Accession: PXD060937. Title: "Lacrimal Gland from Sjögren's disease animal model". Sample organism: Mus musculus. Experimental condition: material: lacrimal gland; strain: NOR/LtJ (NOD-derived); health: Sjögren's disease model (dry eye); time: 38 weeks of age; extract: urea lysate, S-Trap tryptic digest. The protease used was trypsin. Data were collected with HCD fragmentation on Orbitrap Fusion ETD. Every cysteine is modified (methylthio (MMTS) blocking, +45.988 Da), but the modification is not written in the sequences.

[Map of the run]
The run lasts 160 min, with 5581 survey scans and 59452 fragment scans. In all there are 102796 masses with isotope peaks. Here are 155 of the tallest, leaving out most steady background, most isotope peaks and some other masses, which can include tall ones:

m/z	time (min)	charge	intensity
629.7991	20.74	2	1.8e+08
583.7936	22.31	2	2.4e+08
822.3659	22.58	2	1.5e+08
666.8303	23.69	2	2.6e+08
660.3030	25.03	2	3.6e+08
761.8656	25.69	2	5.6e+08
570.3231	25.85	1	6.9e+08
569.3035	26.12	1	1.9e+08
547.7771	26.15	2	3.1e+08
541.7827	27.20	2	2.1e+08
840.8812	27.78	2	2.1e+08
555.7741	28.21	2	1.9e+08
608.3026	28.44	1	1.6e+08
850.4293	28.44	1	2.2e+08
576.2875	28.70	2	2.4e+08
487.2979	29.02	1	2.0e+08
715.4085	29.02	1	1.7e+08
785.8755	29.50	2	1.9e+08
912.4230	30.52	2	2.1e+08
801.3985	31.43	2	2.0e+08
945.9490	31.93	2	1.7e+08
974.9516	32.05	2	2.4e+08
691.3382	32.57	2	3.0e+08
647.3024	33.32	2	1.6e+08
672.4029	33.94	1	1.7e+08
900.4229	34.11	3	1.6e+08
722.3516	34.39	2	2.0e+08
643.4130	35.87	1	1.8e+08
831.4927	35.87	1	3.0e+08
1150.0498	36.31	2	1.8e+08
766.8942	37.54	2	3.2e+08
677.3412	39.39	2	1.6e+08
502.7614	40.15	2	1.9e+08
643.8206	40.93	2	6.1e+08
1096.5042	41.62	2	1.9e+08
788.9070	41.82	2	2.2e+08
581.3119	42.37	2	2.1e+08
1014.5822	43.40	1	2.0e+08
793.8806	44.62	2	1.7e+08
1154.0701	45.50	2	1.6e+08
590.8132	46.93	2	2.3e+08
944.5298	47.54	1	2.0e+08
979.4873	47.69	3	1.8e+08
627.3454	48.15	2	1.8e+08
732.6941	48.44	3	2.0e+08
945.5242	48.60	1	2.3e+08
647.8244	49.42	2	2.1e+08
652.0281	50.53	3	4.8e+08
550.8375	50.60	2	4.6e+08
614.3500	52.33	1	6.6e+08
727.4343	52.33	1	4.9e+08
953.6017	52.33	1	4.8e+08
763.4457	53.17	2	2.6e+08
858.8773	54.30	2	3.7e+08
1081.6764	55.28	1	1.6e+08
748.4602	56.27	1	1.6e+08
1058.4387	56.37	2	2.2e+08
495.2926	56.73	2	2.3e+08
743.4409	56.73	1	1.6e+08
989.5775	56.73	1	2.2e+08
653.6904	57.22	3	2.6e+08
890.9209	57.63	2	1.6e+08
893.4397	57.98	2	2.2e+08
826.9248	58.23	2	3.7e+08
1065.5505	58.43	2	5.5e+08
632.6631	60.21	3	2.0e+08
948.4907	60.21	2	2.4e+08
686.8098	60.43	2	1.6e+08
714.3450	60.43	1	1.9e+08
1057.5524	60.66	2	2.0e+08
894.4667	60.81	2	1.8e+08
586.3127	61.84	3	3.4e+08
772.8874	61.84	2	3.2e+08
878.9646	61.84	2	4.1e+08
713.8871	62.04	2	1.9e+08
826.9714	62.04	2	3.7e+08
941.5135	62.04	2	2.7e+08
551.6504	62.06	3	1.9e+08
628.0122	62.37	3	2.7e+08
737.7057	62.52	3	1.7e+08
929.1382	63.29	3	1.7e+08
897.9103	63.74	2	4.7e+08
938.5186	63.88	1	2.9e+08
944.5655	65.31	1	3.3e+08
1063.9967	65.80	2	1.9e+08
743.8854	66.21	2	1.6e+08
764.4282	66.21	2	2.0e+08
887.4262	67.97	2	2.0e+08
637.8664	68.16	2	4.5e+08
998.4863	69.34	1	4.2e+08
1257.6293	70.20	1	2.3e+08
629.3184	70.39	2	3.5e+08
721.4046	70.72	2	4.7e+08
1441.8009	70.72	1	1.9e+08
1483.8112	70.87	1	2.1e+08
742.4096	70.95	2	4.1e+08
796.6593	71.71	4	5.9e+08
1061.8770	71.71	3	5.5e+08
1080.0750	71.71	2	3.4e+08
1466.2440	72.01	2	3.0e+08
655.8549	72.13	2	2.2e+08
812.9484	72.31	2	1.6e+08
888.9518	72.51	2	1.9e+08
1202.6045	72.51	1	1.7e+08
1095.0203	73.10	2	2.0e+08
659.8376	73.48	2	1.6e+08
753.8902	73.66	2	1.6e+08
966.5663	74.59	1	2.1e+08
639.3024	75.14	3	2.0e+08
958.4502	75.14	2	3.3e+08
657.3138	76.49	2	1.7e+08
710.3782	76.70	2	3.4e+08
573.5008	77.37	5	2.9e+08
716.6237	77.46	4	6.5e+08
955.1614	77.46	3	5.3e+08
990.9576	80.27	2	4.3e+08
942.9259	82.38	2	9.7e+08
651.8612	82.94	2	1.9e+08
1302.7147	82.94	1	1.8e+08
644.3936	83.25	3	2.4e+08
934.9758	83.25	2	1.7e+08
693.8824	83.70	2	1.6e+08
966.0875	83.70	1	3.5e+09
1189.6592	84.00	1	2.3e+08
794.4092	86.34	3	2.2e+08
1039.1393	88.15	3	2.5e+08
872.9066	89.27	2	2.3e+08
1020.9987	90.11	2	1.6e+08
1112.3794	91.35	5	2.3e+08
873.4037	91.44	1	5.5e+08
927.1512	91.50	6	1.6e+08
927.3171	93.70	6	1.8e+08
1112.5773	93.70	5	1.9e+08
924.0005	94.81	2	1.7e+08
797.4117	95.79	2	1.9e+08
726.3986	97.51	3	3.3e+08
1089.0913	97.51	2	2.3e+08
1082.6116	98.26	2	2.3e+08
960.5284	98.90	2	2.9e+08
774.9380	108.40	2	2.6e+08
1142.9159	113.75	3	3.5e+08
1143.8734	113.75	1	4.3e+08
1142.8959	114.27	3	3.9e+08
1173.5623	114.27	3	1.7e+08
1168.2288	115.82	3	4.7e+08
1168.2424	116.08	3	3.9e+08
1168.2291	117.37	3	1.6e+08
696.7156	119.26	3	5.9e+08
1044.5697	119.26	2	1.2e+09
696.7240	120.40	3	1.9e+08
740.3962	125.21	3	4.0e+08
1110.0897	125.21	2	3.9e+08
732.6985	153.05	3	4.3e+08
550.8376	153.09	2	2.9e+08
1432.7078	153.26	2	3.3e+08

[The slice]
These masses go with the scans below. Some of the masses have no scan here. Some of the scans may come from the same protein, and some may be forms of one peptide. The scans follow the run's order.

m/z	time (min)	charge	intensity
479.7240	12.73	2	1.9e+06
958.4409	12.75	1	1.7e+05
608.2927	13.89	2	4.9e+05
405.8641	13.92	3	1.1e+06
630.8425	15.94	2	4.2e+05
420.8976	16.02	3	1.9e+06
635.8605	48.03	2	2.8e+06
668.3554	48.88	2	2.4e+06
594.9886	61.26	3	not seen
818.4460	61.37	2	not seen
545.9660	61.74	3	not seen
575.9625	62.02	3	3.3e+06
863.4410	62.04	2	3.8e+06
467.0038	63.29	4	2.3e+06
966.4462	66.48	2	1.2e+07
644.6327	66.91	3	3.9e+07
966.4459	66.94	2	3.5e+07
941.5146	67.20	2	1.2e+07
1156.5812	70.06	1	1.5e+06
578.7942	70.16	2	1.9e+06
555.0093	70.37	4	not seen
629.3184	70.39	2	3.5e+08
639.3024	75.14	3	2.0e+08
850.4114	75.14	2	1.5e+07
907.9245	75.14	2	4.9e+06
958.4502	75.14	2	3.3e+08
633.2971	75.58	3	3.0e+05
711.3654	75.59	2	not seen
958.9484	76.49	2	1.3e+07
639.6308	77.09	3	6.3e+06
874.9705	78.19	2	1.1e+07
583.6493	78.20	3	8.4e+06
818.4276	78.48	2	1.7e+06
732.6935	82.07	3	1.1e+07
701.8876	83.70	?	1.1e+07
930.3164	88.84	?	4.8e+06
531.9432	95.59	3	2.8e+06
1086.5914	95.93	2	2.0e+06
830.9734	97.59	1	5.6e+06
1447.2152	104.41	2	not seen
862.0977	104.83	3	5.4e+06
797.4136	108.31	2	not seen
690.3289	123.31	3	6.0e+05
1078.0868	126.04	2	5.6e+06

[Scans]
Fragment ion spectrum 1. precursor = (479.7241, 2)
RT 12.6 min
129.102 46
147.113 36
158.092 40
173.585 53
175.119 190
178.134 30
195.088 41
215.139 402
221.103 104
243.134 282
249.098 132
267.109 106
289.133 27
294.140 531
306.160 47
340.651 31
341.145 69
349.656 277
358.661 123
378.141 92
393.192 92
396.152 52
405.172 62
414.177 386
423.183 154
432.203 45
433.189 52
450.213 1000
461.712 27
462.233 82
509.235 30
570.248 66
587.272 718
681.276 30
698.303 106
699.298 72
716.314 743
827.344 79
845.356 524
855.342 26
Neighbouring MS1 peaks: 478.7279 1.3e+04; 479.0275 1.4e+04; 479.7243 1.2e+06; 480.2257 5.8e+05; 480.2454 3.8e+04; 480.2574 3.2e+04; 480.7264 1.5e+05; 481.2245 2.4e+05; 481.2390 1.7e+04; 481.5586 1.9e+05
Best candidate: IEEHGSMR
Confidence: near certain, 99%
Source protein: Major urinary protein 4 (Mup4, P11590) (or a close relative)
Assigned peaks: 450.213 is y4 | 716.314 is y6 | 587.272 is y5 | 294.140 is y5++ | 845.356 is y7 | 215.139 is a2 | 414.177 is y7-H2O++ | 243.134 is b2 | 349.656 is y6-H2O++ | 175.119 is y1 | 423.183 is y7++ | 249.098 is int EH-H2O | 358.661 is y6++ | 267.109 is int EH | 698.303 is y6-H2O | 393.192 is y3 | 378.141 is int EEH-H2O | 827.344 is y7-H2O | 570.248 is y5-NH3 | 396.152 is int EEH | 433.189 is y4-NH3 | 306.160 is y2 | 432.203 is y4-H2O | 195.088 is int HG | 158.092 is y1-NH3 | 509.235 is b4 | 289.133 is y2-NH3

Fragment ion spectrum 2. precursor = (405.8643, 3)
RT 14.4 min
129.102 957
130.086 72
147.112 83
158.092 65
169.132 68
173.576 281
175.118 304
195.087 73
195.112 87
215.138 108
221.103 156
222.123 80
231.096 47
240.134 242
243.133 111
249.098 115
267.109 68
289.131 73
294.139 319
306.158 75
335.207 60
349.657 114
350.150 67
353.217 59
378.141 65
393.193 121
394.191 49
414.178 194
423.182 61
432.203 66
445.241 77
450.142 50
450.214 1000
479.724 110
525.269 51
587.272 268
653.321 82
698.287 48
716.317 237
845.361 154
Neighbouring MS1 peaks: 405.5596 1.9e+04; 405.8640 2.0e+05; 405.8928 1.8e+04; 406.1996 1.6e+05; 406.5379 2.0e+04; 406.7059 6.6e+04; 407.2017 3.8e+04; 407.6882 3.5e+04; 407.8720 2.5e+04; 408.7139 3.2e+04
Against scan 1, the neutral mass is about 257.14 Da heavier. Recurring here: that scan's y2, y3, y4, y5, y5++, y6, y7 and y7++.
Best candidate: EKIEEHGSMR
Confidence: near certain, 99%
Source protein: Major urinary protein 4 (Mup4, P11590) (or a close relative)
Assigned peaks: 450.214 is y4 | 294.139 is y5++ | 175.118 is y1 | 587.272 is y5 | 240.134 is b2-H2O | 716.317 is y6 | 414.178 is y7-H2O++ | 845.361 is y7 | 393.193 is y3 | 249.098 is int EH-H2O | 349.657 is y6-H2O++ | 243.133 is int IE | 479.724 is y8++ | 215.138 is int IE-CO | 306.158 is y2 | 195.087 is int HG | 289.131 is y2-NH3 | 267.109 is int EH | 350.150 is y6-NH3++ | 432.203 is y4-H2O | 158.092 is y1-NH3 | 423.182 is y7++ | 353.217 is b3-H2O

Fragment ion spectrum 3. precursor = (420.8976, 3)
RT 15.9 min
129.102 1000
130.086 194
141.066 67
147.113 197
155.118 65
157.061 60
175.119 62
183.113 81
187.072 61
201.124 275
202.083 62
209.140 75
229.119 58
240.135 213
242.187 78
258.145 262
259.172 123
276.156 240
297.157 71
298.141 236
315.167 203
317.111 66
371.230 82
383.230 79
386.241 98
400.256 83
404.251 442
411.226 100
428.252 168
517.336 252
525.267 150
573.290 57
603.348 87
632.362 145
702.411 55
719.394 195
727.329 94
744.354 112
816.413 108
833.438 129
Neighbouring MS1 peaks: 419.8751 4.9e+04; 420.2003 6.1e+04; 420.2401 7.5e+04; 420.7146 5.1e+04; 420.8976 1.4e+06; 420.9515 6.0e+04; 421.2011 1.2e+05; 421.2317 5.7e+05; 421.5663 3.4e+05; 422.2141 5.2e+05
Best candidate: KADLNSDIKEK
Confidence: near certain, 99%
Source protein: Major urinary protein 4 (Mup4, P11590)
Assigned peaks: 129.102 is y1-H2O | 404.251 is y3 | 201.124 is int DL-CO | 258.145 is y2-H2O | 517.336 is y4 | 276.156 is y2 | 298.141 is b3-NH3 | 315.167 is b3 | 147.113 is y1 | 719.394 is y6 | 130.086 is y1-NH3 | 428.252 is b4 | 525.267 is b5-NH3 | 632.362 is y5 | 833.438 is y7 | 259.172 is y4++ | 744.354 is b7 | 816.413 is y7-NH3 | 411.226 is b4-NH3 | 386.241 is y3-H2O | 727.329 is b7-NH3 | 400.256 is a4 | 371.230 is int IKE | 183.113 is b2-NH3 | 242.187 is int IK | 297.157 is b3-H2O | 317.111 is int NSD | 202.083 is int NS | 187.072 is int AD | 229.119 is int DL

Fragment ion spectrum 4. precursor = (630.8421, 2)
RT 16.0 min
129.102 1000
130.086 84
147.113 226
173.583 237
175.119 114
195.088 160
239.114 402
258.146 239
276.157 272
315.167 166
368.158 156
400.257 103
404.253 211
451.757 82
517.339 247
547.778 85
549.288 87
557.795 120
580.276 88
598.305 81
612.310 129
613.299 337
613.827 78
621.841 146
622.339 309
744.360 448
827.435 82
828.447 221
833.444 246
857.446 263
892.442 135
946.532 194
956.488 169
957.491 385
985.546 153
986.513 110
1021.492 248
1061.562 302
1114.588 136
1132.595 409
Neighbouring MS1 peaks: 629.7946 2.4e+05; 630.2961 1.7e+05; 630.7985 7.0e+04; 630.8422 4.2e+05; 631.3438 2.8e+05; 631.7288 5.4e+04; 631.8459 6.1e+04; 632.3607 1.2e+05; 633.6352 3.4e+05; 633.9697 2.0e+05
Same neutral mass as scan 3, at another charge and at about the same time. The peaks in common include scan 3's b3, b7, y1, y2, y3, y4 and y7.
Best candidate: KADLNSDIKEK
Confidence: near certain, 99%
Source protein: Major urinary protein 4 (Mup4, P11590)
Assigned peaks: 129.102 is y1-H2O | 744.360 is b7 | 1132.595 is y10 | 622.339 is p-NH3++ | 1061.562 is y9 | 276.157 is y2 | 857.446 is b8 | 517.339 is y4 | 833.444 is y7 | 258.146 is y2-H2O | 147.113 is y1 | 404.253 is y3 | 946.532 is y8 | 315.167 is b3 | 985.546 is b9 | 621.841 is p-H2O++ | 1114.588 is b10 | 612.310 is b6-NH3 | 557.795 is b10++ | 549.288 is b10-NH3++ | 130.086 is y1-NH3

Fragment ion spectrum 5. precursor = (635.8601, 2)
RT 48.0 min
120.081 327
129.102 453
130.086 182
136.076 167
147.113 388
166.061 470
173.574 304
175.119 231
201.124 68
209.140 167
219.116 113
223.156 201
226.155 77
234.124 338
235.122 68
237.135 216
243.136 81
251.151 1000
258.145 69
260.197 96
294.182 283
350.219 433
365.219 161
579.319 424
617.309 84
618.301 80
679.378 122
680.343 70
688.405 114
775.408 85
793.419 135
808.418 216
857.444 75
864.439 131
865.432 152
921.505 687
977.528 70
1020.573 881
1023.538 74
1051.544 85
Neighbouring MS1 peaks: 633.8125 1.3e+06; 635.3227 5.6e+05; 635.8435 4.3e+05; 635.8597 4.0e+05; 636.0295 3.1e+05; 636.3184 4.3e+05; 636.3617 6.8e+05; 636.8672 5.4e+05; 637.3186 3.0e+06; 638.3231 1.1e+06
Best candidate: IHVLENSLAFK
Confidence: near certain, 99%
Source protein: Major urinary protein 4 (Mup4, P11590)
Assigned peaks: 251.151 is b2 | 1020.573 is y9 | 921.505 is y8 | 129.102 is y1-H2O | 350.219 is b3 | 579.319 is y10++ | 147.113 is y1 | 120.081 is imm F | 294.182 is y2 | 237.135 is int HV | 808.418 is y7 | 223.156 is a2 | 130.086 is y1-NH3 | 209.140 is int HV-CO | 365.219 is y3 | 793.419 is b7 | 679.378 is y6 | 775.408 is b7-H2O | 243.136 is int LE | 201.124 is int SL

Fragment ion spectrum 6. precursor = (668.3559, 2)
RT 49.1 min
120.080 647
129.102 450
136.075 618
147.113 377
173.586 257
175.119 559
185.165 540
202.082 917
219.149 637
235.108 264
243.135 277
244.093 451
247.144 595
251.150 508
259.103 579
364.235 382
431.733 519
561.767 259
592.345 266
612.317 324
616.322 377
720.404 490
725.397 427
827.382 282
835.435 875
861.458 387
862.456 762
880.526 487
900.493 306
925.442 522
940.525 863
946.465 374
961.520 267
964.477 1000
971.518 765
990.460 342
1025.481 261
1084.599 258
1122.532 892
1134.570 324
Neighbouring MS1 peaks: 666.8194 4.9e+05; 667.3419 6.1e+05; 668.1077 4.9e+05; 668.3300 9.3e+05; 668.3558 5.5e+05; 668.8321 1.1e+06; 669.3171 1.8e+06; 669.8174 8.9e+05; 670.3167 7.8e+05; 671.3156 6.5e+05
Best candidate: VFVEHIHVLEN
Confidence: near certain, 99%
Source protein: Major urinary protein 4 (Mup4, P11590)
Assigned peaks: 862.456 is b7 | 120.080 is imm F | 219.149 is a2 | 247.144 is b2 | 431.733 is b7++ | 244.093 is y2-H2O | 725.397 is b6 | 861.458 is y7 | 612.317 is b5 | 961.520 is b8

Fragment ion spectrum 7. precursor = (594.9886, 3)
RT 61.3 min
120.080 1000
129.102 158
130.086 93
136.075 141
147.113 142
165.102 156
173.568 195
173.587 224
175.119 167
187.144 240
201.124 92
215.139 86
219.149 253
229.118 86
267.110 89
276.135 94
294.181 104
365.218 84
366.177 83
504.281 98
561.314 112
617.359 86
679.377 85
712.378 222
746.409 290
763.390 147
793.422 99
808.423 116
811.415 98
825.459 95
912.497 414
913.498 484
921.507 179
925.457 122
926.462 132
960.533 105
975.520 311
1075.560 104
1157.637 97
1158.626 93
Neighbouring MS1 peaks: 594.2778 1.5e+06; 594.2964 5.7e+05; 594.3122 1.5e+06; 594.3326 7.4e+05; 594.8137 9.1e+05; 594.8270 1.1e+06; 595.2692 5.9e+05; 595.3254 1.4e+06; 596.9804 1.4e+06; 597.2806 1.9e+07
Relative to scan 5, the neutral mass is about 512.24 Da heavier. Shared peaks include scan 5's y1, y2, y3, y6, y7 and y8. Moved by the same mass: scan 5's b2 to 763.390 (b6 here).
Best candidate: FVEHIHVLENSLAFK
Confidence: near certain, 99%
Source protein: Major urinary protein 4 (Mup4, P11590)
Assigned peaks: 120.080 is imm F | 219.149 is a2 | 921.507 is y8 | 129.102 is y1-H2O | 763.390 is b6 | 147.113 is y1 | 808.423 is y7 | 294.181 is y2 | 1157.637 is y10 | 130.086 is y1-NH3 | 679.377 is y6 | 365.218 is y3 | 366.177 is int VEH

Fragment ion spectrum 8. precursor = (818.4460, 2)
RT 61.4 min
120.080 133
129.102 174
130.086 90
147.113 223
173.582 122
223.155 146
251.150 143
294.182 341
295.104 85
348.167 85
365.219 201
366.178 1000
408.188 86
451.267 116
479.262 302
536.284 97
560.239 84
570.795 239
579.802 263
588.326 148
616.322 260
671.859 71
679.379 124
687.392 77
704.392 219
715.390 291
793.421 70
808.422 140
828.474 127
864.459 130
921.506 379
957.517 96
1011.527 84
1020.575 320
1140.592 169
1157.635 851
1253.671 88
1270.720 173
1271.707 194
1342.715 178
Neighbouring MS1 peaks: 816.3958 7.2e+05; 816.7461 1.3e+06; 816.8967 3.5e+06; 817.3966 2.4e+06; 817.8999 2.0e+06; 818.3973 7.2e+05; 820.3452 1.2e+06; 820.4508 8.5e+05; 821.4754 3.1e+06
Against scan 7, this peptide measures about 147.07 Da lighter. Shared peaks include that scan's y1, y2, y3, y6, y7, y8 and y10. Shifted by that mass: that scan's b6 to 616.322 (b5 here).
Best candidate: VEHIHVLENSLAFK
Confidence: near certain, 99%
Source protein: Major urinary protein 4 (Mup4, P11590)
Assigned peaks: 366.178 is b3 | 1157.635 is y10 | 921.506 is y8 | 294.182 is y2 | 1020.575 is y9 | 479.262 is b4 | 715.390 is b6 | 579.802 is b10++ | 616.322 is b5 | 570.795 is b10-H2O++ | 147.113 is y1 | 704.392 is y12++ | 365.219 is y3 | 1342.715 is b12 | 129.102 is y1-H2O | 1270.720 is y11 | 1140.592 is b10-H2O | 588.326 is a5 | 223.155 is int HI-CO | 251.150 is int HI | 808.422 is y7 | 120.080 is imm F | 828.474 is b7 | 679.379 is y6 | 451.267 is a4 | 536.284 is b9++ | 957.517 is b8 | 130.086 is y1-NH3 | 1253.671 is b11-H2O | 348.167 is b3-H2O | 687.392 is a6 | 671.859 is b12++

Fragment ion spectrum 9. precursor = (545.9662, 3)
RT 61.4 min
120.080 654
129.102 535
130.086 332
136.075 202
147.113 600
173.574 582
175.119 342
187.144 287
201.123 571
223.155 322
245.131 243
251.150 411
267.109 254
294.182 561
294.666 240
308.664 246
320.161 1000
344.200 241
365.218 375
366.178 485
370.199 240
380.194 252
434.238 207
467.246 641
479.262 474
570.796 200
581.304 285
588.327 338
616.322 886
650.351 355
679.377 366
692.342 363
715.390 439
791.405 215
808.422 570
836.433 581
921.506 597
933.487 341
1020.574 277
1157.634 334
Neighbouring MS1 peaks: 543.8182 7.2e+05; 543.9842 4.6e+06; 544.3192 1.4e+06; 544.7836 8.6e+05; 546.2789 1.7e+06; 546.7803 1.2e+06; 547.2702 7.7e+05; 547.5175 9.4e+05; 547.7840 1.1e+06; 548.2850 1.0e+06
The same neutral mass as scan 8, at another charge and at about the same time. The peaks in common include that scan's y1, y2, y3, y6, y7, y8, y9 and y10.
Best candidate: VEHIHVLENSLAFK
Confidence: near certain, 99%
Source protein: Major urinary protein 4 (Mup4, P11590)
Assigned peaks: 616.322 is b5 | 120.080 is imm F | 147.113 is y1 | 921.506 is y8 | 201.123 is a2 | 808.422 is y7 | 294.182 is y2 | 129.102 is y1-H2O | 366.178 is b3 | 479.262 is b4 | 715.390 is b6 | 251.150 is int HI | 365.218 is y3 | 679.377 is y6 | 588.327 is a5 | 1157.634 is y10 | 130.086 is y1-NH3 | 223.155 is int HI-CO | 1020.574 is y9 | 267.109 is int EH | 380.194 is int EHI | 308.664 is b5++ | 570.796 is b10-H2O++

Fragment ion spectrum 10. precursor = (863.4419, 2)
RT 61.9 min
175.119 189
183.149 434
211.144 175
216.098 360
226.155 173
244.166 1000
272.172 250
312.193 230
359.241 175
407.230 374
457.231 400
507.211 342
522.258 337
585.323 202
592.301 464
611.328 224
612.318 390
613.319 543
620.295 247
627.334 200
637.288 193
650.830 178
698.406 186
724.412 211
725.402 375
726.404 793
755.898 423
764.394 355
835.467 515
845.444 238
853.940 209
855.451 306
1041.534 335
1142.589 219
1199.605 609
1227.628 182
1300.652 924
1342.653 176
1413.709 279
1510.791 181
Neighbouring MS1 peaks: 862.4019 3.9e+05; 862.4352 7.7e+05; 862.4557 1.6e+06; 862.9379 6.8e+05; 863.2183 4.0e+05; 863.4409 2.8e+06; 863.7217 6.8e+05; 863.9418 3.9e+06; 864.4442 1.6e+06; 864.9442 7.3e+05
Best candidate: TNPITGTWMLHDAIR
Confidence: near certain, 99%
Source protein: Uncharacterized protein (Gm5570, Q3UYE3)
Assigned peaks: 1300.652 is y11 | 1199.605 is y10 | 755.898 is y13++ | 216.098 is b2 | 1041.534 is y8 | 855.451 is y7 | 312.193 is int PIT | 611.328 is y5 | 1142.589 is y9 | 724.412 is y6 | 175.119 is y1 | 1510.791 is y13 | 650.830 is y11++ | 359.241 is y3

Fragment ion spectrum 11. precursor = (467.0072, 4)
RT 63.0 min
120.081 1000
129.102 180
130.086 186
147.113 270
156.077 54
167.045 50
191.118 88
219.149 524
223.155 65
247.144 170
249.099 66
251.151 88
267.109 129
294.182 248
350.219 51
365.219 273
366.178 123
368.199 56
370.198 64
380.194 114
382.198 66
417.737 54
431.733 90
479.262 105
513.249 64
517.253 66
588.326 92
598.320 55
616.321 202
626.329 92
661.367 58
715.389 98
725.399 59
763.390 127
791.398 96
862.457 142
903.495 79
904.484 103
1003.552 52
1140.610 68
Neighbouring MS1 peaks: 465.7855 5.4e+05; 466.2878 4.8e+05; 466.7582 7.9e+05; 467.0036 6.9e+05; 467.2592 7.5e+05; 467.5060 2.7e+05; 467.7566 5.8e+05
Best candidate: VFVEHIHVLEN(-17.03)SLAFK
Confidence: long shot, 35%
Source protein: Major urinary protein 4 (Mup4, P11590), if the peptide is right
Assigned peaks: 120.081 is imm F | 219.149 is a2 | 365.219 is y3 | 147.113 is y1 | 294.182 is y2 | 130.086 is y1-NH3 | 129.102 is y1-H2O | 247.144 is b2 | 862.457 is b7 | 267.109 is int EH | 366.178 is int VEH | 380.194 is int EHI | 479.262 is int VEHI | 904.484 is y8 | 791.398 is y7 | 431.733 is b7++ | 251.151 is int HI | 1140.610 is y10 | 517.253 is int EHIH | 249.099 is int EH-H2O | 223.155 is int HI-CO | 513.249 is int FVEH | 725.399 is b6 | 1003.552 is y9 | 350.219 is int IHV

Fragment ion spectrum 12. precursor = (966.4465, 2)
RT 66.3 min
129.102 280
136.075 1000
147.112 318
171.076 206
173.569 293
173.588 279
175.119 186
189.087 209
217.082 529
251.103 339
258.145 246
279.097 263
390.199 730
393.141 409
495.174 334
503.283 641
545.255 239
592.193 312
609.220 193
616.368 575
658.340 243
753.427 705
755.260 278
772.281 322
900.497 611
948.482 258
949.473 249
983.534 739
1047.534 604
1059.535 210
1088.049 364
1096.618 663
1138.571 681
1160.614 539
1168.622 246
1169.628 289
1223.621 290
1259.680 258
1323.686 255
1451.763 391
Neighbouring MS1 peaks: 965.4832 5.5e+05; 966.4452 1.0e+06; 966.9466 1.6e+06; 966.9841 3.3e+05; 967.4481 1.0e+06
Best candidate: TDYDNYIM(+15.99)FHLINEK
Confidence: near certain, 99%
Source protein: Major urinary protein 4 (Mup4, P11590)
Assigned peaks: 136.075 is imm Y | 983.534 is y8-CH4SO | 390.199 is y3 | 753.427 is y6 | 1096.618 is y9-CH4SO | 503.283 is y4 | 900.497 is y7 | 1047.534 is y8 | 616.368 is y5 | 1160.614 is y9 | 217.082 is b2 | 393.141 is int YDN | 251.103 is int DY-CO | 495.174 is b4 | 772.281 is b6 | 147.112 is y1 | 592.193 is b5-NH3 | 129.102 is y1-H2O | 755.260 is b6-NH3 | 279.097 is int DY | 1259.680 is y10-CH4SO | 1323.686 is y10 | 258.145 is y2-H2O | 545.255 is int IM(+15.99)FH | 189.087 is a2 | 609.220 is b5

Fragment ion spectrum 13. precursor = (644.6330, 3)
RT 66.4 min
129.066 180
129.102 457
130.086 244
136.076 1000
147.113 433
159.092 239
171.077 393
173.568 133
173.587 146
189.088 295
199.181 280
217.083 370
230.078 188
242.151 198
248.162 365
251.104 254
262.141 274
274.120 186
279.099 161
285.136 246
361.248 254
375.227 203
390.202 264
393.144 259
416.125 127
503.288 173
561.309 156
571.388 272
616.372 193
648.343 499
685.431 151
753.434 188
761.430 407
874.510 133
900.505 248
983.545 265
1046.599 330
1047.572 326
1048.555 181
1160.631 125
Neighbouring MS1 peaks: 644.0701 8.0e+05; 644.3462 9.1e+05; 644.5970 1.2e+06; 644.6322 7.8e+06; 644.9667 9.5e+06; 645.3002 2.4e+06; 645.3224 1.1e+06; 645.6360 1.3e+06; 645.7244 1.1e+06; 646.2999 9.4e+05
Same neutral mass as scan 12, in a different charge state and at about the same time. Recurring here: scan 12's b2, y1, y3, y4, y5, y6, y7 and y9.
Best candidate: TDYDNYIM(+15.99)FHLINEK
Confidence: near certain, 99%
Source protein: Major urinary protein 4 (Mup4, P11590)
Assigned peaks: 136.076 is imm Y | 129.102 is y1-H2O | 147.113 is y1 | 217.083 is b2 | 189.088 is a2 | 983.545 is y8-CH4SO | 390.202 is y3 | 393.144 is int YDN | 900.505 is y7 | 130.086 is y1-NH3 | 616.372 is y5 | 753.434 is y6 | 503.288 is y4 | 1160.631 is y9

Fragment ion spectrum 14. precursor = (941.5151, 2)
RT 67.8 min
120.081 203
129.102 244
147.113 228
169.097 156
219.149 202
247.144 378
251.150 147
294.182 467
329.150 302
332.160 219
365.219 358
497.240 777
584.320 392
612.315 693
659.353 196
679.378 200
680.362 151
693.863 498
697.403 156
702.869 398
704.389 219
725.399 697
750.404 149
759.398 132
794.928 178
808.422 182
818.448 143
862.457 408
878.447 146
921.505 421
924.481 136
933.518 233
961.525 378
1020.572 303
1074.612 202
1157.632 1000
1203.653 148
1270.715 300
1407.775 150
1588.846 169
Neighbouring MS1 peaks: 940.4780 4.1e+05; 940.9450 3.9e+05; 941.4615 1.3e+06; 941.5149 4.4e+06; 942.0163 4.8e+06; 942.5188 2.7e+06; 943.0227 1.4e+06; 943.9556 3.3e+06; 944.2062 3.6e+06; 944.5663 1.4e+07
Compared with scan 7, this peptide measures about 99.07 Da heavier. Recurring here: that scan's y1, y2, y3, y6, y7, y8 and y10. Shifted by that mass: scan 7's b6 to 862.457 (b7 here).
Best candidate: VFVEHIHVLENSLAFK
Confidence: near certain, 99%
Source protein: Major urinary protein 4 (Mup4, P11590)
Assigned peaks: 1157.632 is y10 | 725.399 is b6 | 612.315 is b5 | 693.863 is b12-H2O++ | 294.182 is y2 | 921.505 is y8 | 862.457 is b7 | 702.869 is b12++ | 584.320 is a5 | 961.525 is b8 | 247.144 is b2 | 365.219 is y3 | 1020.572 is y9 | 1270.715 is y11 | 129.102 is y1-H2O | 147.113 is y1 | 704.389 is y12++ | 120.081 is imm F | 1074.612 is b9 | 219.149 is a2 | 679.378 is y6 | 659.353 is b11++ | 808.422 is y7 | 794.928 is b14++ | 1588.846 is b14 | 697.403 is a6 | 1407.775 is y12 | 750.404 is b13-H2O++ | 1203.653 is b10 | 251.150 is int HI | 818.448 is y14++

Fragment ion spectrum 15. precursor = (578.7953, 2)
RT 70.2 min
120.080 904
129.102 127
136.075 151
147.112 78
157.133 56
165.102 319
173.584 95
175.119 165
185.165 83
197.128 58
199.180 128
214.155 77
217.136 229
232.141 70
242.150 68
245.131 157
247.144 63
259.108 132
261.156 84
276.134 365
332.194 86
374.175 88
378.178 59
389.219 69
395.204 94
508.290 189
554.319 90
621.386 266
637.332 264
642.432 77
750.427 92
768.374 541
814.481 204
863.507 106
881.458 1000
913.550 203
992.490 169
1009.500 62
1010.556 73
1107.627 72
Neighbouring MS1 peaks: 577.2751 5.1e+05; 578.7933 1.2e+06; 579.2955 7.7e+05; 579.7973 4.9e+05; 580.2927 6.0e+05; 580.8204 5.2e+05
Best candidate: FQLMELYGR
Confidence: near certain, 99%
Source protein: Major urinary protein 4 (Mup4, P11590) (or a close relative)
Assigned peaks: 881.458 is y7 | 120.080 is imm F | 768.374 is y6 | 276.134 is b2 | 637.332 is y5 | 217.136 is int LM-CO | 508.290 is y4 | 992.490 is y8-NH3 | 175.119 is y1 | 245.131 is int LM | 136.075 is imm Y | 259.108 is b2-NH3 | 395.204 is y3 | 374.175 is int LME | 214.155 is int QL-CO | 232.141 is y2 | 389.219 is b3 | 242.150 is int QL | 378.178 is y3-NH3

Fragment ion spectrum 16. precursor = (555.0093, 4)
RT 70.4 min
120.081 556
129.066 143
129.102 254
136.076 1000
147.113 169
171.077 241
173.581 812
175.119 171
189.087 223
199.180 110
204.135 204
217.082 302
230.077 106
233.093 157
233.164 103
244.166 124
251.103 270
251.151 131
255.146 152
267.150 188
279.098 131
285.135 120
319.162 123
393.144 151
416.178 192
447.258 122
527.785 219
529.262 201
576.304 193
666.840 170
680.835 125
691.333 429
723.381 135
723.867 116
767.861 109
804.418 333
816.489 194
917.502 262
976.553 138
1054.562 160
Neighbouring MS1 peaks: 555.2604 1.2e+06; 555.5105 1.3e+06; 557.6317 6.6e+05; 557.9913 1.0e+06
Best candidate: TDYDNYIMFHLIN(+0.98)EKDGK
Confidence: near certain, 99%
Source protein: Major urinary protein 4 (Mup4, P11590)
Assigned peaks: 136.076 is imm Y | 120.081 is imm F | 691.333 is y6 | 804.418 is y7 | 217.082 is b2 | 251.103 is int DY-CO | 917.502 is y8 | 129.102 is y1-H2O | 189.087 is a2 | 527.785 is y9++ | 204.135 is y2 | 529.262 is int IMFH | 576.304 is y5 | 416.178 is int MFH | 666.840 is y11++ | 147.113 is y1 | 1054.562 is y9 | 393.144 is int YDN | 723.381 is y12++ | 279.098 is int DY | 251.151 is int HL | 319.162 is y3 | 447.258 is y4 | 285.135 is int FH | 230.077 is int DN

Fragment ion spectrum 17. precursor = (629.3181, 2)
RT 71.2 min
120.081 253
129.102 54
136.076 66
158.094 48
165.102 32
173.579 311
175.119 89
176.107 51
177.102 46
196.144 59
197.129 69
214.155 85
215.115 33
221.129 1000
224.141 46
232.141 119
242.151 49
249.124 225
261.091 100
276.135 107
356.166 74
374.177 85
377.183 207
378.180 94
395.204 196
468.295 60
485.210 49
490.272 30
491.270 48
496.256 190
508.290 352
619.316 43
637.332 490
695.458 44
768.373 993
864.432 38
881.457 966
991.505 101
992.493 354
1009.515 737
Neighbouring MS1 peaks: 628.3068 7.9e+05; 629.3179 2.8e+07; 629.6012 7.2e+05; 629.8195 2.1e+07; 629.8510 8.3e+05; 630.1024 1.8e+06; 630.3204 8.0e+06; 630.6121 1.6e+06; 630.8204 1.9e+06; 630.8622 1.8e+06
Against scan 15, the neutral mass is about 101.05 Da heavier. The peaks in common include scan 15's y1, y2, y3, y4, y5, y6 and y7. Moved by the same mass: that scan's b2 to 377.183 (b3 here), b3 to 490.272 (b4 here).
Best candidate: TFQLMELYGR
Confidence: near certain, 99%
Source protein: Major urinary protein 4 (Mup4, P11590) (or a close relative)
Assigned peaks: 221.129 is a2 | 768.373 is y6 | 881.457 is y7 | 1009.515 is y8 | 637.332 is y5 | 992.493 is y8-NH3 | 508.290 is y4 | 120.081 is imm F | 249.124 is b2 | 377.183 is b3 | 395.204 is y3 | 496.256 is y8-H2O++ | 232.141 is y2 | 276.135 is int FQ | 991.505 is y8-H2O | 261.091 is int ME | 378.180 is y3-NH3 | 175.119 is y1 | 214.155 is int QL-CO | 374.177 is int LME | 356.166 is int LME-H2O | 136.076 is imm Y | 242.151 is int QL | 158.094 is y1-NH3 | 619.316 is y5-H2O | 864.432 is y7-NH3 | 215.115 is y2-NH3 | 490.272 is b4

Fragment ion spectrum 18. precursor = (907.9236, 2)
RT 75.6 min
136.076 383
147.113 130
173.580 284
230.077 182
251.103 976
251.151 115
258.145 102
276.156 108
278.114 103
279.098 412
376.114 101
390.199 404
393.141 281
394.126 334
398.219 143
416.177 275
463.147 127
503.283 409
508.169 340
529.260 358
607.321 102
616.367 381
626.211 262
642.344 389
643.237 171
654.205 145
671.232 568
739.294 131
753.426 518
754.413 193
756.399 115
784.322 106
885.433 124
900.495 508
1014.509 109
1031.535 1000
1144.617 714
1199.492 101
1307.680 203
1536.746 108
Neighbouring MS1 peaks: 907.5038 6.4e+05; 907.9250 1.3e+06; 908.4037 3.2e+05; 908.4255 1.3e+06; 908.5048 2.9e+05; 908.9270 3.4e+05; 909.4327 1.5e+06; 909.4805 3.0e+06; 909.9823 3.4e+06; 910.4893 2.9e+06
Against scan 13, the neutral mass is about 117.04 Da lighter. Recurring here: that scan's y1, y3, y4, y5, y6 and y7.
Best candidate: DYDNYIMFHLINEK
Confidence: near certain, 99%
Source protein: Major urinary protein 4 (Mup4, P11590)
Assigned peaks: 1031.535 is y8 | 251.103 is a2 | 1144.617 is y9 | 671.232 is b5 | 753.426 is y6 | 900.495 is y7 | 279.098 is b2 | 503.283 is y4 | 390.199 is y3 | 136.076 is imm Y | 616.367 is y5 | 529.260 is int IMFH | 508.169 is b4 | 394.126 is b3 | 393.141 is int YDN | 416.177 is int MFH | 1307.680 is y10 | 230.077 is int DN | 643.237 is a5 | 654.205 is b5-NH3 | 398.219 is int FHL | 147.113 is y1 | 251.151 is int HL | 1014.509 is y8-NH3 | 1536.746 is y12 | 276.156 is y2 | 784.322 is b6 | 278.114 is int NY | 258.145 is y2-H2O | 1199.492 is b9 | 376.114 is b3-H2O

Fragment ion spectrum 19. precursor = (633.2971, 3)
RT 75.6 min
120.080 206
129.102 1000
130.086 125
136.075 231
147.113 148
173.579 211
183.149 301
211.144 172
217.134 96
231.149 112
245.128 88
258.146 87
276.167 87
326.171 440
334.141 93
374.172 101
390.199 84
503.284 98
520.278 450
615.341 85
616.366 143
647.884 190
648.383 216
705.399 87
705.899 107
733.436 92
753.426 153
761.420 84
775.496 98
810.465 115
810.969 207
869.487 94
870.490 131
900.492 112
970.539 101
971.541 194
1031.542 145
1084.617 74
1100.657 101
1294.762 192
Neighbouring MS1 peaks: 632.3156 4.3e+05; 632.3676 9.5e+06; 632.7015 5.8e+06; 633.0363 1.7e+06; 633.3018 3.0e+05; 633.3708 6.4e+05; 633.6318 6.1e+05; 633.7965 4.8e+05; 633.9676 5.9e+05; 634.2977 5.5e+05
Best candidate: T(-18.01)DYDNYIMFHLINEK
Confidence: toss-up, 45%
Next best: TDYD(-18.01)NYIMFHLINEK - long shot, 20%; TD(-18.01)YDNYIMFHLINEK - long shot, 20%
Same sequence; the site is what is uncertain.
Source protein: Major urinary protein 4 (Mup4, P11590)
Assigned peaks (best match): 129.102 is y1-H2O | 136.075 is imm Y | 120.080 is imm F | 753.426 is y6 | 147.113 is y1 | 1031.542 is y8 | 616.366 is y5 | 130.086 is y1-NH3 | 900.492 is y7 | 503.284 is y4 | 334.141 is a3 | 258.146 is y2-H2O | 390.199 is y3

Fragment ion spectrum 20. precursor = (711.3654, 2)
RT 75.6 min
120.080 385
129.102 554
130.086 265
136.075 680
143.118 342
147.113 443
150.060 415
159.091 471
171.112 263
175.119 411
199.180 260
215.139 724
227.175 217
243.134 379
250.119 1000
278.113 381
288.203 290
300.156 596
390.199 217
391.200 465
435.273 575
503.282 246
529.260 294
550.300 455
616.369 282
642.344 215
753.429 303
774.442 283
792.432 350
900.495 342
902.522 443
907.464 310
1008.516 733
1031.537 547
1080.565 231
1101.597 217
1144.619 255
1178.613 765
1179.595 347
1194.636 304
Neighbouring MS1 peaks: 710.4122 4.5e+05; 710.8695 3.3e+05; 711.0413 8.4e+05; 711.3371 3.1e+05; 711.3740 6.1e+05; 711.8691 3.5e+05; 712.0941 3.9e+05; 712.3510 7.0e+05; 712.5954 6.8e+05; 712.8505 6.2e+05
Compared with scan 18, this peptide measures about 393.12 Da lighter. The peaks in common include that scan's y1, y3, y4, y5, y6, y7, y8 and y9. Shifted by that mass: that scan's b5 to 278.113 (b2 here), b6 to 391.200 (b3 here).
Best candidate: NYIMFHLINEK
Confidence: near certain, 99%
Source protein: Major urinary protein 4 (Mup4, P11590)
Assigned peaks: 250.119 is a2 | 136.075 is imm Y | 129.102 is y1-H2O | 1031.537 is y8 | 391.200 is b3 | 147.113 is y1 | 120.080 is imm F | 278.113 is b2 | 900.495 is y7 | 753.429 is y6 | 529.260 is int IMFH | 616.369 is y5 | 130.086 is y1-NH3 | 1144.619 is y9 | 503.282 is y4 | 390.199 is y3

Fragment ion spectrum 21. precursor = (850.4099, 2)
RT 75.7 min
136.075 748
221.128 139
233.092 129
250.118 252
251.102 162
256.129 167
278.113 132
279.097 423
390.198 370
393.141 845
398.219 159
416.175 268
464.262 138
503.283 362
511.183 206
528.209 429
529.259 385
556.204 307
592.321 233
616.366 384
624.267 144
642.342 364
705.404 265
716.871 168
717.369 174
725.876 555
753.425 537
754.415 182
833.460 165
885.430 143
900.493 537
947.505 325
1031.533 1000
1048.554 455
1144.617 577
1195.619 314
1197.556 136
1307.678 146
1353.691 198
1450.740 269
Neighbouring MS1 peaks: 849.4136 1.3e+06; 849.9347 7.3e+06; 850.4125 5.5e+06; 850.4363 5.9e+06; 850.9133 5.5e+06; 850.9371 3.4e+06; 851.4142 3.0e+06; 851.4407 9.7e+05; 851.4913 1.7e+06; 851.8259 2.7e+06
Relative to scan 18, the neutral mass is about 115.03 Da lighter. The two peak together, so the shorter may have broken off the longer in the ion source. Shared peaks include that scan's y3, y4, y5, y6, y7, y8, y9 and y10. Moved by the same mass: that scan's b3 to 279.097 (b2 here), b4 to 393.141 (b3 here), b5 to 556.204 (b4 here).
Best candidate: YDNYIMFHLINEK
Confidence: near certain, 99%
Source protein: Major urinary protein 4 (Mup4, P11590)
Assigned peaks: 1031.533 is y8 | 393.141 is b3 | 136.075 is imm Y | 1144.617 is y9 | 753.425 is y6 | 900.493 is y7 | 528.209 is a4 | 279.097 is b2 | 529.259 is int IMFH | 616.366 is y5 | 390.198 is y3 | 503.283 is y4 | 556.204 is b4 | 416.175 is int MFH | 250.118 is int NY-CO | 251.102 is a2 | 398.219 is int FHL | 1307.678 is y10 | 278.113 is int NY

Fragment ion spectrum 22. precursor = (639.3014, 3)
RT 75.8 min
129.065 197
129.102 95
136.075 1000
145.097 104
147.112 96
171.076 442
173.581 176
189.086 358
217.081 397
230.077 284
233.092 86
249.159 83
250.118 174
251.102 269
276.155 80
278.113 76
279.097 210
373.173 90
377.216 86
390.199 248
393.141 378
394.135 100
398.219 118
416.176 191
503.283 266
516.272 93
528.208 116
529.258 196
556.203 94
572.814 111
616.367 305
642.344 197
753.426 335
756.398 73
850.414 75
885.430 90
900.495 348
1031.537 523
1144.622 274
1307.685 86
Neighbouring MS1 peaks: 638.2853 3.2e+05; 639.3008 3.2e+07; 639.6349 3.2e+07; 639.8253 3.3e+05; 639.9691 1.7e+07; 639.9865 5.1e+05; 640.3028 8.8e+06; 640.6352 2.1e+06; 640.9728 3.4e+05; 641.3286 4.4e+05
Relative to scan 13, this peptide measures about 15.99 Da lighter. Recurring here: that scan's b2, y1, y3, y4, y5, y6 and y7. Shifted by that mass: that scan's y9 to 1144.622.
Best candidate: TDYDNYIMFHLINEK
Confidence: near certain, 99%
Source protein: Major urinary protein 4 (Mup4, P11590)
Assigned peaks: 136.075 is imm Y | 1031.537 is y8 | 217.081 is b2 | 393.141 is int YDN | 189.086 is a2 | 900.495 is y7 | 753.426 is y6 | 616.367 is y5 | 230.077 is int DN | 1144.622 is y9 | 251.102 is int DY-CO | 503.283 is y4 | 390.199 is y3 | 279.097 is int DY | 529.258 is int IMFH | 416.176 is int MFH | 250.118 is int NY-CO | 398.219 is int FHL | 572.814 is y9++ | 147.112 is y1 | 129.102 is y1-H2O | 556.203 is int YDNY | 516.272 is y8++ | 373.173 is y3-NH3 | 377.216 is y6++ | 1307.685 is y10 | 276.155 is y2 | 278.113 is int NY | 850.414 is y13++

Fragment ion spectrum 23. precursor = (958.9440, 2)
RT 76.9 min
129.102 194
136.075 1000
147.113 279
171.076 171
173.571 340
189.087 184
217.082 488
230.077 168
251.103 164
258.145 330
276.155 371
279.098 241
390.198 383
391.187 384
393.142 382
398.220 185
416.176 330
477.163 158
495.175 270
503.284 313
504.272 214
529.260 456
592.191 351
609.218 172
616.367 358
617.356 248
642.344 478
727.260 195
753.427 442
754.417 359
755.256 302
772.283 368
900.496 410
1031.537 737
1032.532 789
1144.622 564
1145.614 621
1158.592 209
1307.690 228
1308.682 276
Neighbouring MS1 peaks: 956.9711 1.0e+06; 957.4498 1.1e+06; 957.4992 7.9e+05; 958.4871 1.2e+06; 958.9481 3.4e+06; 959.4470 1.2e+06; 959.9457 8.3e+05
Compared with scan 22, the neutral mass is about 0.99 Da heavier. The peaks in common include that scan's b2, y1 and y2. Shifted by that mass: that scan's y3 to 391.187, y4 to 504.272, y5 to 617.356, y6 to 754.417, y8 to 1032.532.
Best candidate: TDYDNYIMFHLIN(+0.98)EK
Confidence: likely, 65%
Next best: TDYDNYIMFHLINEK at M+1 - long shot, 30%
A deamidated peptide is hard to tell from a heavier isotope of the unmodified one.
Source protein: Major urinary protein 4 (Mup4, P11590)
Assigned peaks (best match): 136.075 is imm Y | 1032.532 is y8 | 1145.614 is y9 | 217.082 is b2 | 529.260 is int IMFH | 391.187 is y3 | 393.142 is int YDN | 276.155 is y2 | 772.283 is b6 | 754.417 is y6 | 592.191 is b5-NH3 | 258.145 is y2-H2O | 416.176 is int MFH | 755.256 is b6-NH3 | 147.113 is y1 | 1308.682 is y10 | 495.175 is b4 | 617.356 is y5 | 279.098 is int DY | 504.272 is y4 | 129.102 is y1-H2O | 398.220 is int FHL | 189.087 is a2 | 609.218 is b5 | 251.103 is int DY-CO | 477.163 is b4-H2O

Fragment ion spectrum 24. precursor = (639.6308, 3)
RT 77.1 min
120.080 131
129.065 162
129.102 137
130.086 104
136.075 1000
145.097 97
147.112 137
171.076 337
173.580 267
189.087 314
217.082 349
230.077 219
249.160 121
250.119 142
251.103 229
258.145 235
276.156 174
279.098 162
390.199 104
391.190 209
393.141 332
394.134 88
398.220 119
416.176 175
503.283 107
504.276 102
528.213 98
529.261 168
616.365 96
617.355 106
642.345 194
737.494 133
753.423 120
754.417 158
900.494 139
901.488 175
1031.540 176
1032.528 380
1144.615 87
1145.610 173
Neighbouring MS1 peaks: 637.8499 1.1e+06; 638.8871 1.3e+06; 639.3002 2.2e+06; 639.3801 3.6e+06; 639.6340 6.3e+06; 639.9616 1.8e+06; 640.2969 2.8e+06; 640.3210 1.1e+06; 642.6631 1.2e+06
Against scan 22, this peptide measures about 0.99 Da heavier. The peaks in common include that scan's b2, y1 and y2. Shifted by that mass: scan 22's y3 to 391.190, y4 to 504.276, y5 to 617.355, y6 to 754.417, y7 to 901.488.
Best candidate: TDYDNYIMFHLIN(+0.98)EK
Confidence: very likely, 95%
Source protein: Major urinary protein 4 (Mup4, P11590)
Assigned peaks: 136.075 is imm Y | 1032.528 is y8 | 217.082 is b2 | 393.141 is int YDN | 189.087 is a2 | 258.145 is y2-H2O | 251.103 is int DY-CO | 230.077 is int DN | 391.190 is y3 | 901.488 is y7 | 416.176 is int MFH | 276.156 is y2 | 1145.610 is y9 | 529.261 is int IMFH | 279.098 is int DY | 754.417 is y6 | 147.112 is y1 | 129.102 is y1-H2O | 120.080 is imm F | 398.220 is int FHL | 617.355 is y5 | 130.086 is y1-NH3 | 504.276 is y4

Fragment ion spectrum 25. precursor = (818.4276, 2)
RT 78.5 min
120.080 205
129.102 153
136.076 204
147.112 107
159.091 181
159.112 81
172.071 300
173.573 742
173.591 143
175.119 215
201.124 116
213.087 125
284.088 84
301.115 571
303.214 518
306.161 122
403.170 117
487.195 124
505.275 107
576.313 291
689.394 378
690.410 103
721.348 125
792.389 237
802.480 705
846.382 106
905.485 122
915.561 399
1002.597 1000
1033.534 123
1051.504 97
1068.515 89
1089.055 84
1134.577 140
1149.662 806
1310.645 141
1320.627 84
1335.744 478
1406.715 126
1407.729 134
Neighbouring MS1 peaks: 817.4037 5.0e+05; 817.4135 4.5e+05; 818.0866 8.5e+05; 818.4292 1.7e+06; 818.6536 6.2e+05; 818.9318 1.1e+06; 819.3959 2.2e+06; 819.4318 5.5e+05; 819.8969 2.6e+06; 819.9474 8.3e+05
Best candidate: NGEWFSILLASDKR
Confidence: near certain, 99%
Source protein: Major urinary protein 4 (Mup4, P11590)
Assigned peaks: 1002.597 is y9 | 1149.662 is y10 | 802.480 is y7 | 301.115 is b3 | 303.214 is y2 | 1335.744 is y11 | 915.561 is y8 | 689.394 is y6 | 172.071 is b2 | 576.313 is y5 | 175.119 is y1 | 120.080 is imm F | 159.091 is imm W | 487.195 is b4 | 201.124 is int SI | 505.275 is y4 | 284.088 is b3-NH3

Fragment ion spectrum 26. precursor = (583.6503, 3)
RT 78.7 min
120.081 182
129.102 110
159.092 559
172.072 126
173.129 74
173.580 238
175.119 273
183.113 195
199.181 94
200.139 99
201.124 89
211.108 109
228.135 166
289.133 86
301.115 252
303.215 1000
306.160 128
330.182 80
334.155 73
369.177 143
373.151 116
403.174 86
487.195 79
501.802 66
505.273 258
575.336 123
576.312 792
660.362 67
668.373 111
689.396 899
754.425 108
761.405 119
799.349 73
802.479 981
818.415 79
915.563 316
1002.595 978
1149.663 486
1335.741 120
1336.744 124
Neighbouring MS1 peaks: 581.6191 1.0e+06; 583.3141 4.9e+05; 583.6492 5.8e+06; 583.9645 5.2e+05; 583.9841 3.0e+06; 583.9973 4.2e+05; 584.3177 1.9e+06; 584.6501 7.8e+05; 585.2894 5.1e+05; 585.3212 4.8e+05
Against scan 25, this peptide measures about 113.09 Da heavier. Recurring here: that scan's y4, y5, y6, y7, y8, y9, y10 and y11.
Best candidate: INGEWFSILLASDKR
Confidence: near certain, 99%
Source protein: Major urinary protein 4 (Mup4, P11590)
Assigned peaks: 303.215 is y2 | 802.479 is y7 | 1002.595 is y9 | 689.396 is y6 | 576.312 is y5 | 159.092 is imm W | 1149.663 is y10 | 915.563 is y8 | 175.119 is y1 | 505.273 is y4 | 301.115 is int NGE | 183.113 is int SI-H2O | 120.081 is imm F | 228.135 is b2 | 306.160 is int WF-CO | 172.072 is int NG | 1336.744 is y11 isotope | 575.336 is y10++ | 1335.741 is y11 | 761.405 is y13++ | 373.151 is int GEW | 668.373 is y11++ | 211.108 is b2-NH3 | 200.139 is a2 | 201.124 is int SI | 487.195 is int NGEW | 173.129 is int SI-CO | 334.155 is int WF | 501.802 is y9++

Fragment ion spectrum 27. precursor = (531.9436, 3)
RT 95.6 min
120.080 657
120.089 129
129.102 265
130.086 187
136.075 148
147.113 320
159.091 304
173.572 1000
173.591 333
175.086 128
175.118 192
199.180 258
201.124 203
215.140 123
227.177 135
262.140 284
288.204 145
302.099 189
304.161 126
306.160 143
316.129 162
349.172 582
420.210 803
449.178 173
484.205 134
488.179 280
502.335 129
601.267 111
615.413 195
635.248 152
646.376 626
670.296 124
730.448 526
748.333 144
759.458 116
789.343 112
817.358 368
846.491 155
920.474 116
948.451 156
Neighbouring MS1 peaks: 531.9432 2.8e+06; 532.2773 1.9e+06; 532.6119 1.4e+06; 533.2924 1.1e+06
Best candidate: IN(+0.98)GEWFSILLASDK
Confidence: very likely, 95%
Source protein: Major urinary protein 4 (Mup4, P11590)
Assigned peaks: 420.210 is y4 | 120.080 is imm F | 646.376 is y6 | 349.172 is y3 | 817.358 is b7-H2O | 147.113 is y1 | 159.091 is imm W | 262.140 is y2 | 488.179 is int N(+0.98)GEW | 129.102 is y1-H2O | 199.180 is int IL-CO | 201.124 is a2 | 302.099 is int N(+0.98)GE | 130.086 is y1-NH3 | 316.129 is int EW | 948.451 is b8 | 846.491 is y8 | 748.333 is b6 | 227.177 is int IL | 175.086 is y3++ | 759.458 is y7 | 601.267 is b5

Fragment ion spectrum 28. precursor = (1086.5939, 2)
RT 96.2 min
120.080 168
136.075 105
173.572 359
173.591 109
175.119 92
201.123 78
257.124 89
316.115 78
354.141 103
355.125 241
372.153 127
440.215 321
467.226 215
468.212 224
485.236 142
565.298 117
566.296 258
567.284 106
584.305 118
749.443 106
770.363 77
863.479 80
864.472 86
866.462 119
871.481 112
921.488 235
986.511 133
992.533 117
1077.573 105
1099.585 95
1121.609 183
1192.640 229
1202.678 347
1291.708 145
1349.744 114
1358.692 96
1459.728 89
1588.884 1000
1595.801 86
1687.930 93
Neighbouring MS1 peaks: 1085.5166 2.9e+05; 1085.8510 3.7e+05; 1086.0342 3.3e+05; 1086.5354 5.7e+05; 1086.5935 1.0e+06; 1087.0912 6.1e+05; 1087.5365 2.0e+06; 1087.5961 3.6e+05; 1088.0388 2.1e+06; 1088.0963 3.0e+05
Best candidate: QQDIVPSLVASIGDTTSSLLK
Confidence: near certain, 99%
Source protein: Intermembrane lipid transfer protein VPS13C (Vps13c, Q8BX70)
Assigned peaks: 1588.884 is y16 | 566.296 is b5-H2O | 355.125 is b3-NH3 | 921.488 is y9 | 1192.640 is y12 | 468.212 is b4-NH3 | 467.226 is b4-H2O | 1121.609 is y11 | 1291.708 is y13 | 485.236 is b4 | 372.153 is b3 | 584.305 is b5 | 749.443 is y7 | 567.284 is b5-NH3 | 1077.573 is p-H2O++ | 354.141 is b3-H2O | 1687.930 is y17 | 257.124 is b2 | 864.472 is y8 | 201.123 is int SL
Likely co-fragmented peptide: FADDTYTESYISTIGVDFK [z=2] - 565.298 is y5 | 866.462 is y8 | 1358.692 is y12 | 1459.728 is y13

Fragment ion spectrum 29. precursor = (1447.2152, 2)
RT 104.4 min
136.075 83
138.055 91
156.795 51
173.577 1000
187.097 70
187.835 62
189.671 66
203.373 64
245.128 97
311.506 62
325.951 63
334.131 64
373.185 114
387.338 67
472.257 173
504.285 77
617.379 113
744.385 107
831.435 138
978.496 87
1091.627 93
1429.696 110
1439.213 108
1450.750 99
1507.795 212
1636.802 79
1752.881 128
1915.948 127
Best candidate: FPYPFQVVYDEGPLYVFSPTEELR at M+1
Confidence: very likely, 90%
Source protein: Tyrosine-protein kinase BTK (Btk, P35991)
Assigned peaks: 1507.795 is y13 | 472.257 is int PFQV | 831.435 is y7 | 373.185 is int PFQ | 744.385 is y6 | 1450.750 is y12 | 245.128 is b2 | 978.496 is b8 | 136.075 is imm Y | 1636.802 is y14

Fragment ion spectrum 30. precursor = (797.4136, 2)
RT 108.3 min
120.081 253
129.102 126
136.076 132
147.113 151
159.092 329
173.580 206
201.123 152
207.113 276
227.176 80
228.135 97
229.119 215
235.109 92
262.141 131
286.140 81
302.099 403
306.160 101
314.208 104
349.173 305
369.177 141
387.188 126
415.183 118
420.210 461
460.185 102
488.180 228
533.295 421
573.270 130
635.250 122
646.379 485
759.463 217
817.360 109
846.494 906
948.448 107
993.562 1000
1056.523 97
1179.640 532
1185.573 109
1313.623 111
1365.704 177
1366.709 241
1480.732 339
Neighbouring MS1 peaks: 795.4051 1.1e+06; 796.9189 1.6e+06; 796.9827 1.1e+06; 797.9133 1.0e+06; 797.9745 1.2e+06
Same neutral mass as scan 27, at another charge, but 13 min later. Recurring here: scan 27's b8, y1, y2, y3, y4, y6, y7 and y8.
Best candidate: IN(+0.98)GEWFSILLASDK
Confidence: near certain, 99%
Source protein: Major urinary protein 4 (Mup4, P11590)
Assigned peaks: 993.562 is y9 | 846.494 is y8 | 1179.640 is y10 | 646.379 is y6 | 420.210 is y4 | 533.295 is y5 | 302.099 is int N(+0.98)GE | 1480.732 is y13 | 159.092 is imm W | 349.173 is y3 | 207.113 is int FS-CO | 120.081 is imm F | 1366.709 is y12 isotope | 488.180 is int N(+0.98)GEW | 759.463 is y7 | 229.119 is b2 | 1365.704 is y12 | 201.123 is a2 | 147.113 is y1 | 262.141 is y2 | 129.102 is y1-H2O | 387.188 is a4 | 415.183 is b4 | 817.360 is b7-H2O | 948.448 is b8 | 314.208 is int SIL | 235.109 is int FS | 286.140 is b3 | 227.176 is int IL

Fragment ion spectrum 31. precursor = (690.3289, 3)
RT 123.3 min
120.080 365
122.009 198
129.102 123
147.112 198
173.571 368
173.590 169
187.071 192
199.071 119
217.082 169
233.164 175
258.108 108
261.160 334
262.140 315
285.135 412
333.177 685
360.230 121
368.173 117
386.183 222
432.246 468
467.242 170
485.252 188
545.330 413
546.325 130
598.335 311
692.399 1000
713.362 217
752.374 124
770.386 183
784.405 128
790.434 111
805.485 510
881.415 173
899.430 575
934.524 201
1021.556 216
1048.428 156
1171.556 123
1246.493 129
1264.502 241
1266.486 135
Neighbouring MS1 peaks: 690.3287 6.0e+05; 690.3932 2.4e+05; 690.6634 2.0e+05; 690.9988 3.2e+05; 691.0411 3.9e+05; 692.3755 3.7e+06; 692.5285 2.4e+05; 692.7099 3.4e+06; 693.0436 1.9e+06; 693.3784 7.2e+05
Best candidate: FHTVIDGECSEIFLVADK
Confidence: near certain, 99%
Source protein: Major urinary protein 4 (Mup4, P11590)
Assigned peaks: 692.399 is y6 | 333.177 is y3 | 899.430 is b8 | 805.485 is y7 | 432.246 is y4 | 545.330 is y5 | 285.135 is b2 | 120.080 is imm F | 261.160 is int IF | 262.140 is y2 | 598.335 is b5 | 1264.502 is b11 | 386.183 is b3 | 713.362 is b6 | 1021.556 is y9 | 934.524 is y8 | 147.112 is y1 | 187.071 is int GE | 485.252 is b4 | 770.386 is b7 | 233.164 is int IF-CO | 881.415 is b8-H2O | 467.242 is b4-H2O | 217.082 is int SE | 1048.428 is b9 | 1246.493 is b11-H2O | 752.374 is b7-H2O | 129.102 is y1-H2O | 360.230 is int FLV | 199.071 is int SE-H2O | 368.173 is b3-H2O

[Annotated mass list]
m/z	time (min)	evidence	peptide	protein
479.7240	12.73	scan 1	IEEHGSMR	Mup4 (or a close relative)
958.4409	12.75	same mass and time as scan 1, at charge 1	IEEHGSMR	Mup4 (or a close relative)
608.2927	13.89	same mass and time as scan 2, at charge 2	EKIEEHGSMR	Mup4 (or a close relative)
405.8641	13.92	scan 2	EKIEEHGSMR	Mup4 (or a close relative)
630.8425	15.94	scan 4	KADLNSDIKEK	Mup4
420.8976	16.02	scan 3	KADLNSDIKEK	Mup4
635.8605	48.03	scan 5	IHVLENSLAFK	Mup4
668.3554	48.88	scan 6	VFVEHIHVLEN	Mup4
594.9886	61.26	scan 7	FVEHIHVLENSLAFK	Mup4
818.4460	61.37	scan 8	VEHIHVLENSLAFK	Mup4
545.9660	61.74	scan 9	VEHIHVLENSLAFK	Mup4
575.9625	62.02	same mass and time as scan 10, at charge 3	TNPITGTWMLHDAIR	Uncharacterized protein (Q3UYE3)
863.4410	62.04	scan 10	TNPITGTWMLHDAIR	Uncharacterized protein (Q3UYE3)
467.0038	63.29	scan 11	VFVEHIHVLEN(-17.03)SLAFK (only a guess)	Mup4, if the peptide is right
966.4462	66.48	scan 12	TDYDNYIM(+15.99)FHLINEK	Mup4
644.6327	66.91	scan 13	TDYDNYIM(+15.99)FHLINEK	Mup4
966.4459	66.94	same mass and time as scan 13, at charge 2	TDYDNYIM(+15.99)FHLINEK	Mup4
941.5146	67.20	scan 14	VFVEHIHVLENSLAFK	Mup4
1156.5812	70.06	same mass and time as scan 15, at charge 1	FQLMELYGR	Mup4 (or a close relative)
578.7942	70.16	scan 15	FQLMELYGR	Mup4 (or a close relative)
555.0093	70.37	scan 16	TDYDNYIMFHLIN(+0.98)EKDGK	Mup4
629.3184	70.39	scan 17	TFQLMELYGR	Mup4 (or a close relative)
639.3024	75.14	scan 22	TDYDNYIMFHLINEK	Mup4
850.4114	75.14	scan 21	YDNYIMFHLINEK	Mup4
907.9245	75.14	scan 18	DYDNYIMFHLINEK	Mup4
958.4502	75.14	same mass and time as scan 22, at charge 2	TDYDNYIMFHLINEK	Mup4
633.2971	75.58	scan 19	T(-18.01)DYDNYIMFHLINEK (site uncertain)	Mup4
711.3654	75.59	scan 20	NYIMFHLINEK	Mup4
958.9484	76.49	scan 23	TDYDNYIMFHLIN(+0.98)EK (uncertain)	Mup4
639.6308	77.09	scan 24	TDYDNYIMFHLIN(+0.98)EK	Mup4
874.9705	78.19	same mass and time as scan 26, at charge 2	INGEWFSILLASDKR	Mup4
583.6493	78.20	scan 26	INGEWFSILLASDKR	Mup4
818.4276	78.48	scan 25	NGEWFSILLASDKR	Mup4
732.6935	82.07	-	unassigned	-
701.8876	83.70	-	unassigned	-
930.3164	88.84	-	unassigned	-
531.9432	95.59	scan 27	IN(+0.98)GEWFSILLASDK	Mup4
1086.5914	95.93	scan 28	QQDIVPSLVASIGDTTSSLLK	Vps13c
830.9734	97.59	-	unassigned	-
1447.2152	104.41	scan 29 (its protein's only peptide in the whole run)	FPYPFQVVYDEGPLYVFSPTEELR at M+1	Btk (rests on one peptide)
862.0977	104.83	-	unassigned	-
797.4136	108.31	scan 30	IN(+0.98)GEWFSILLASDK	Mup4
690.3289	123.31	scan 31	FHTVIDGECSEIFLVADK	Mup4
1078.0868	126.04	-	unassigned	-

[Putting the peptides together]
- Scans 1, 2, 3, 4, 5, 6, 7, 8, 9, 12, 13, 14, 15, 16, 17, 18, 19, 20, 21, 22, 23, 24, 25, 26, 27, 30 and 31: 19 peptides of Major urinary protein 4 (Mup4, P11590). These scans cover residues 31-89 and 111-149 of its 178 residues. 4 of the peptides could also come from a close relative. Scan 11 may belong here too.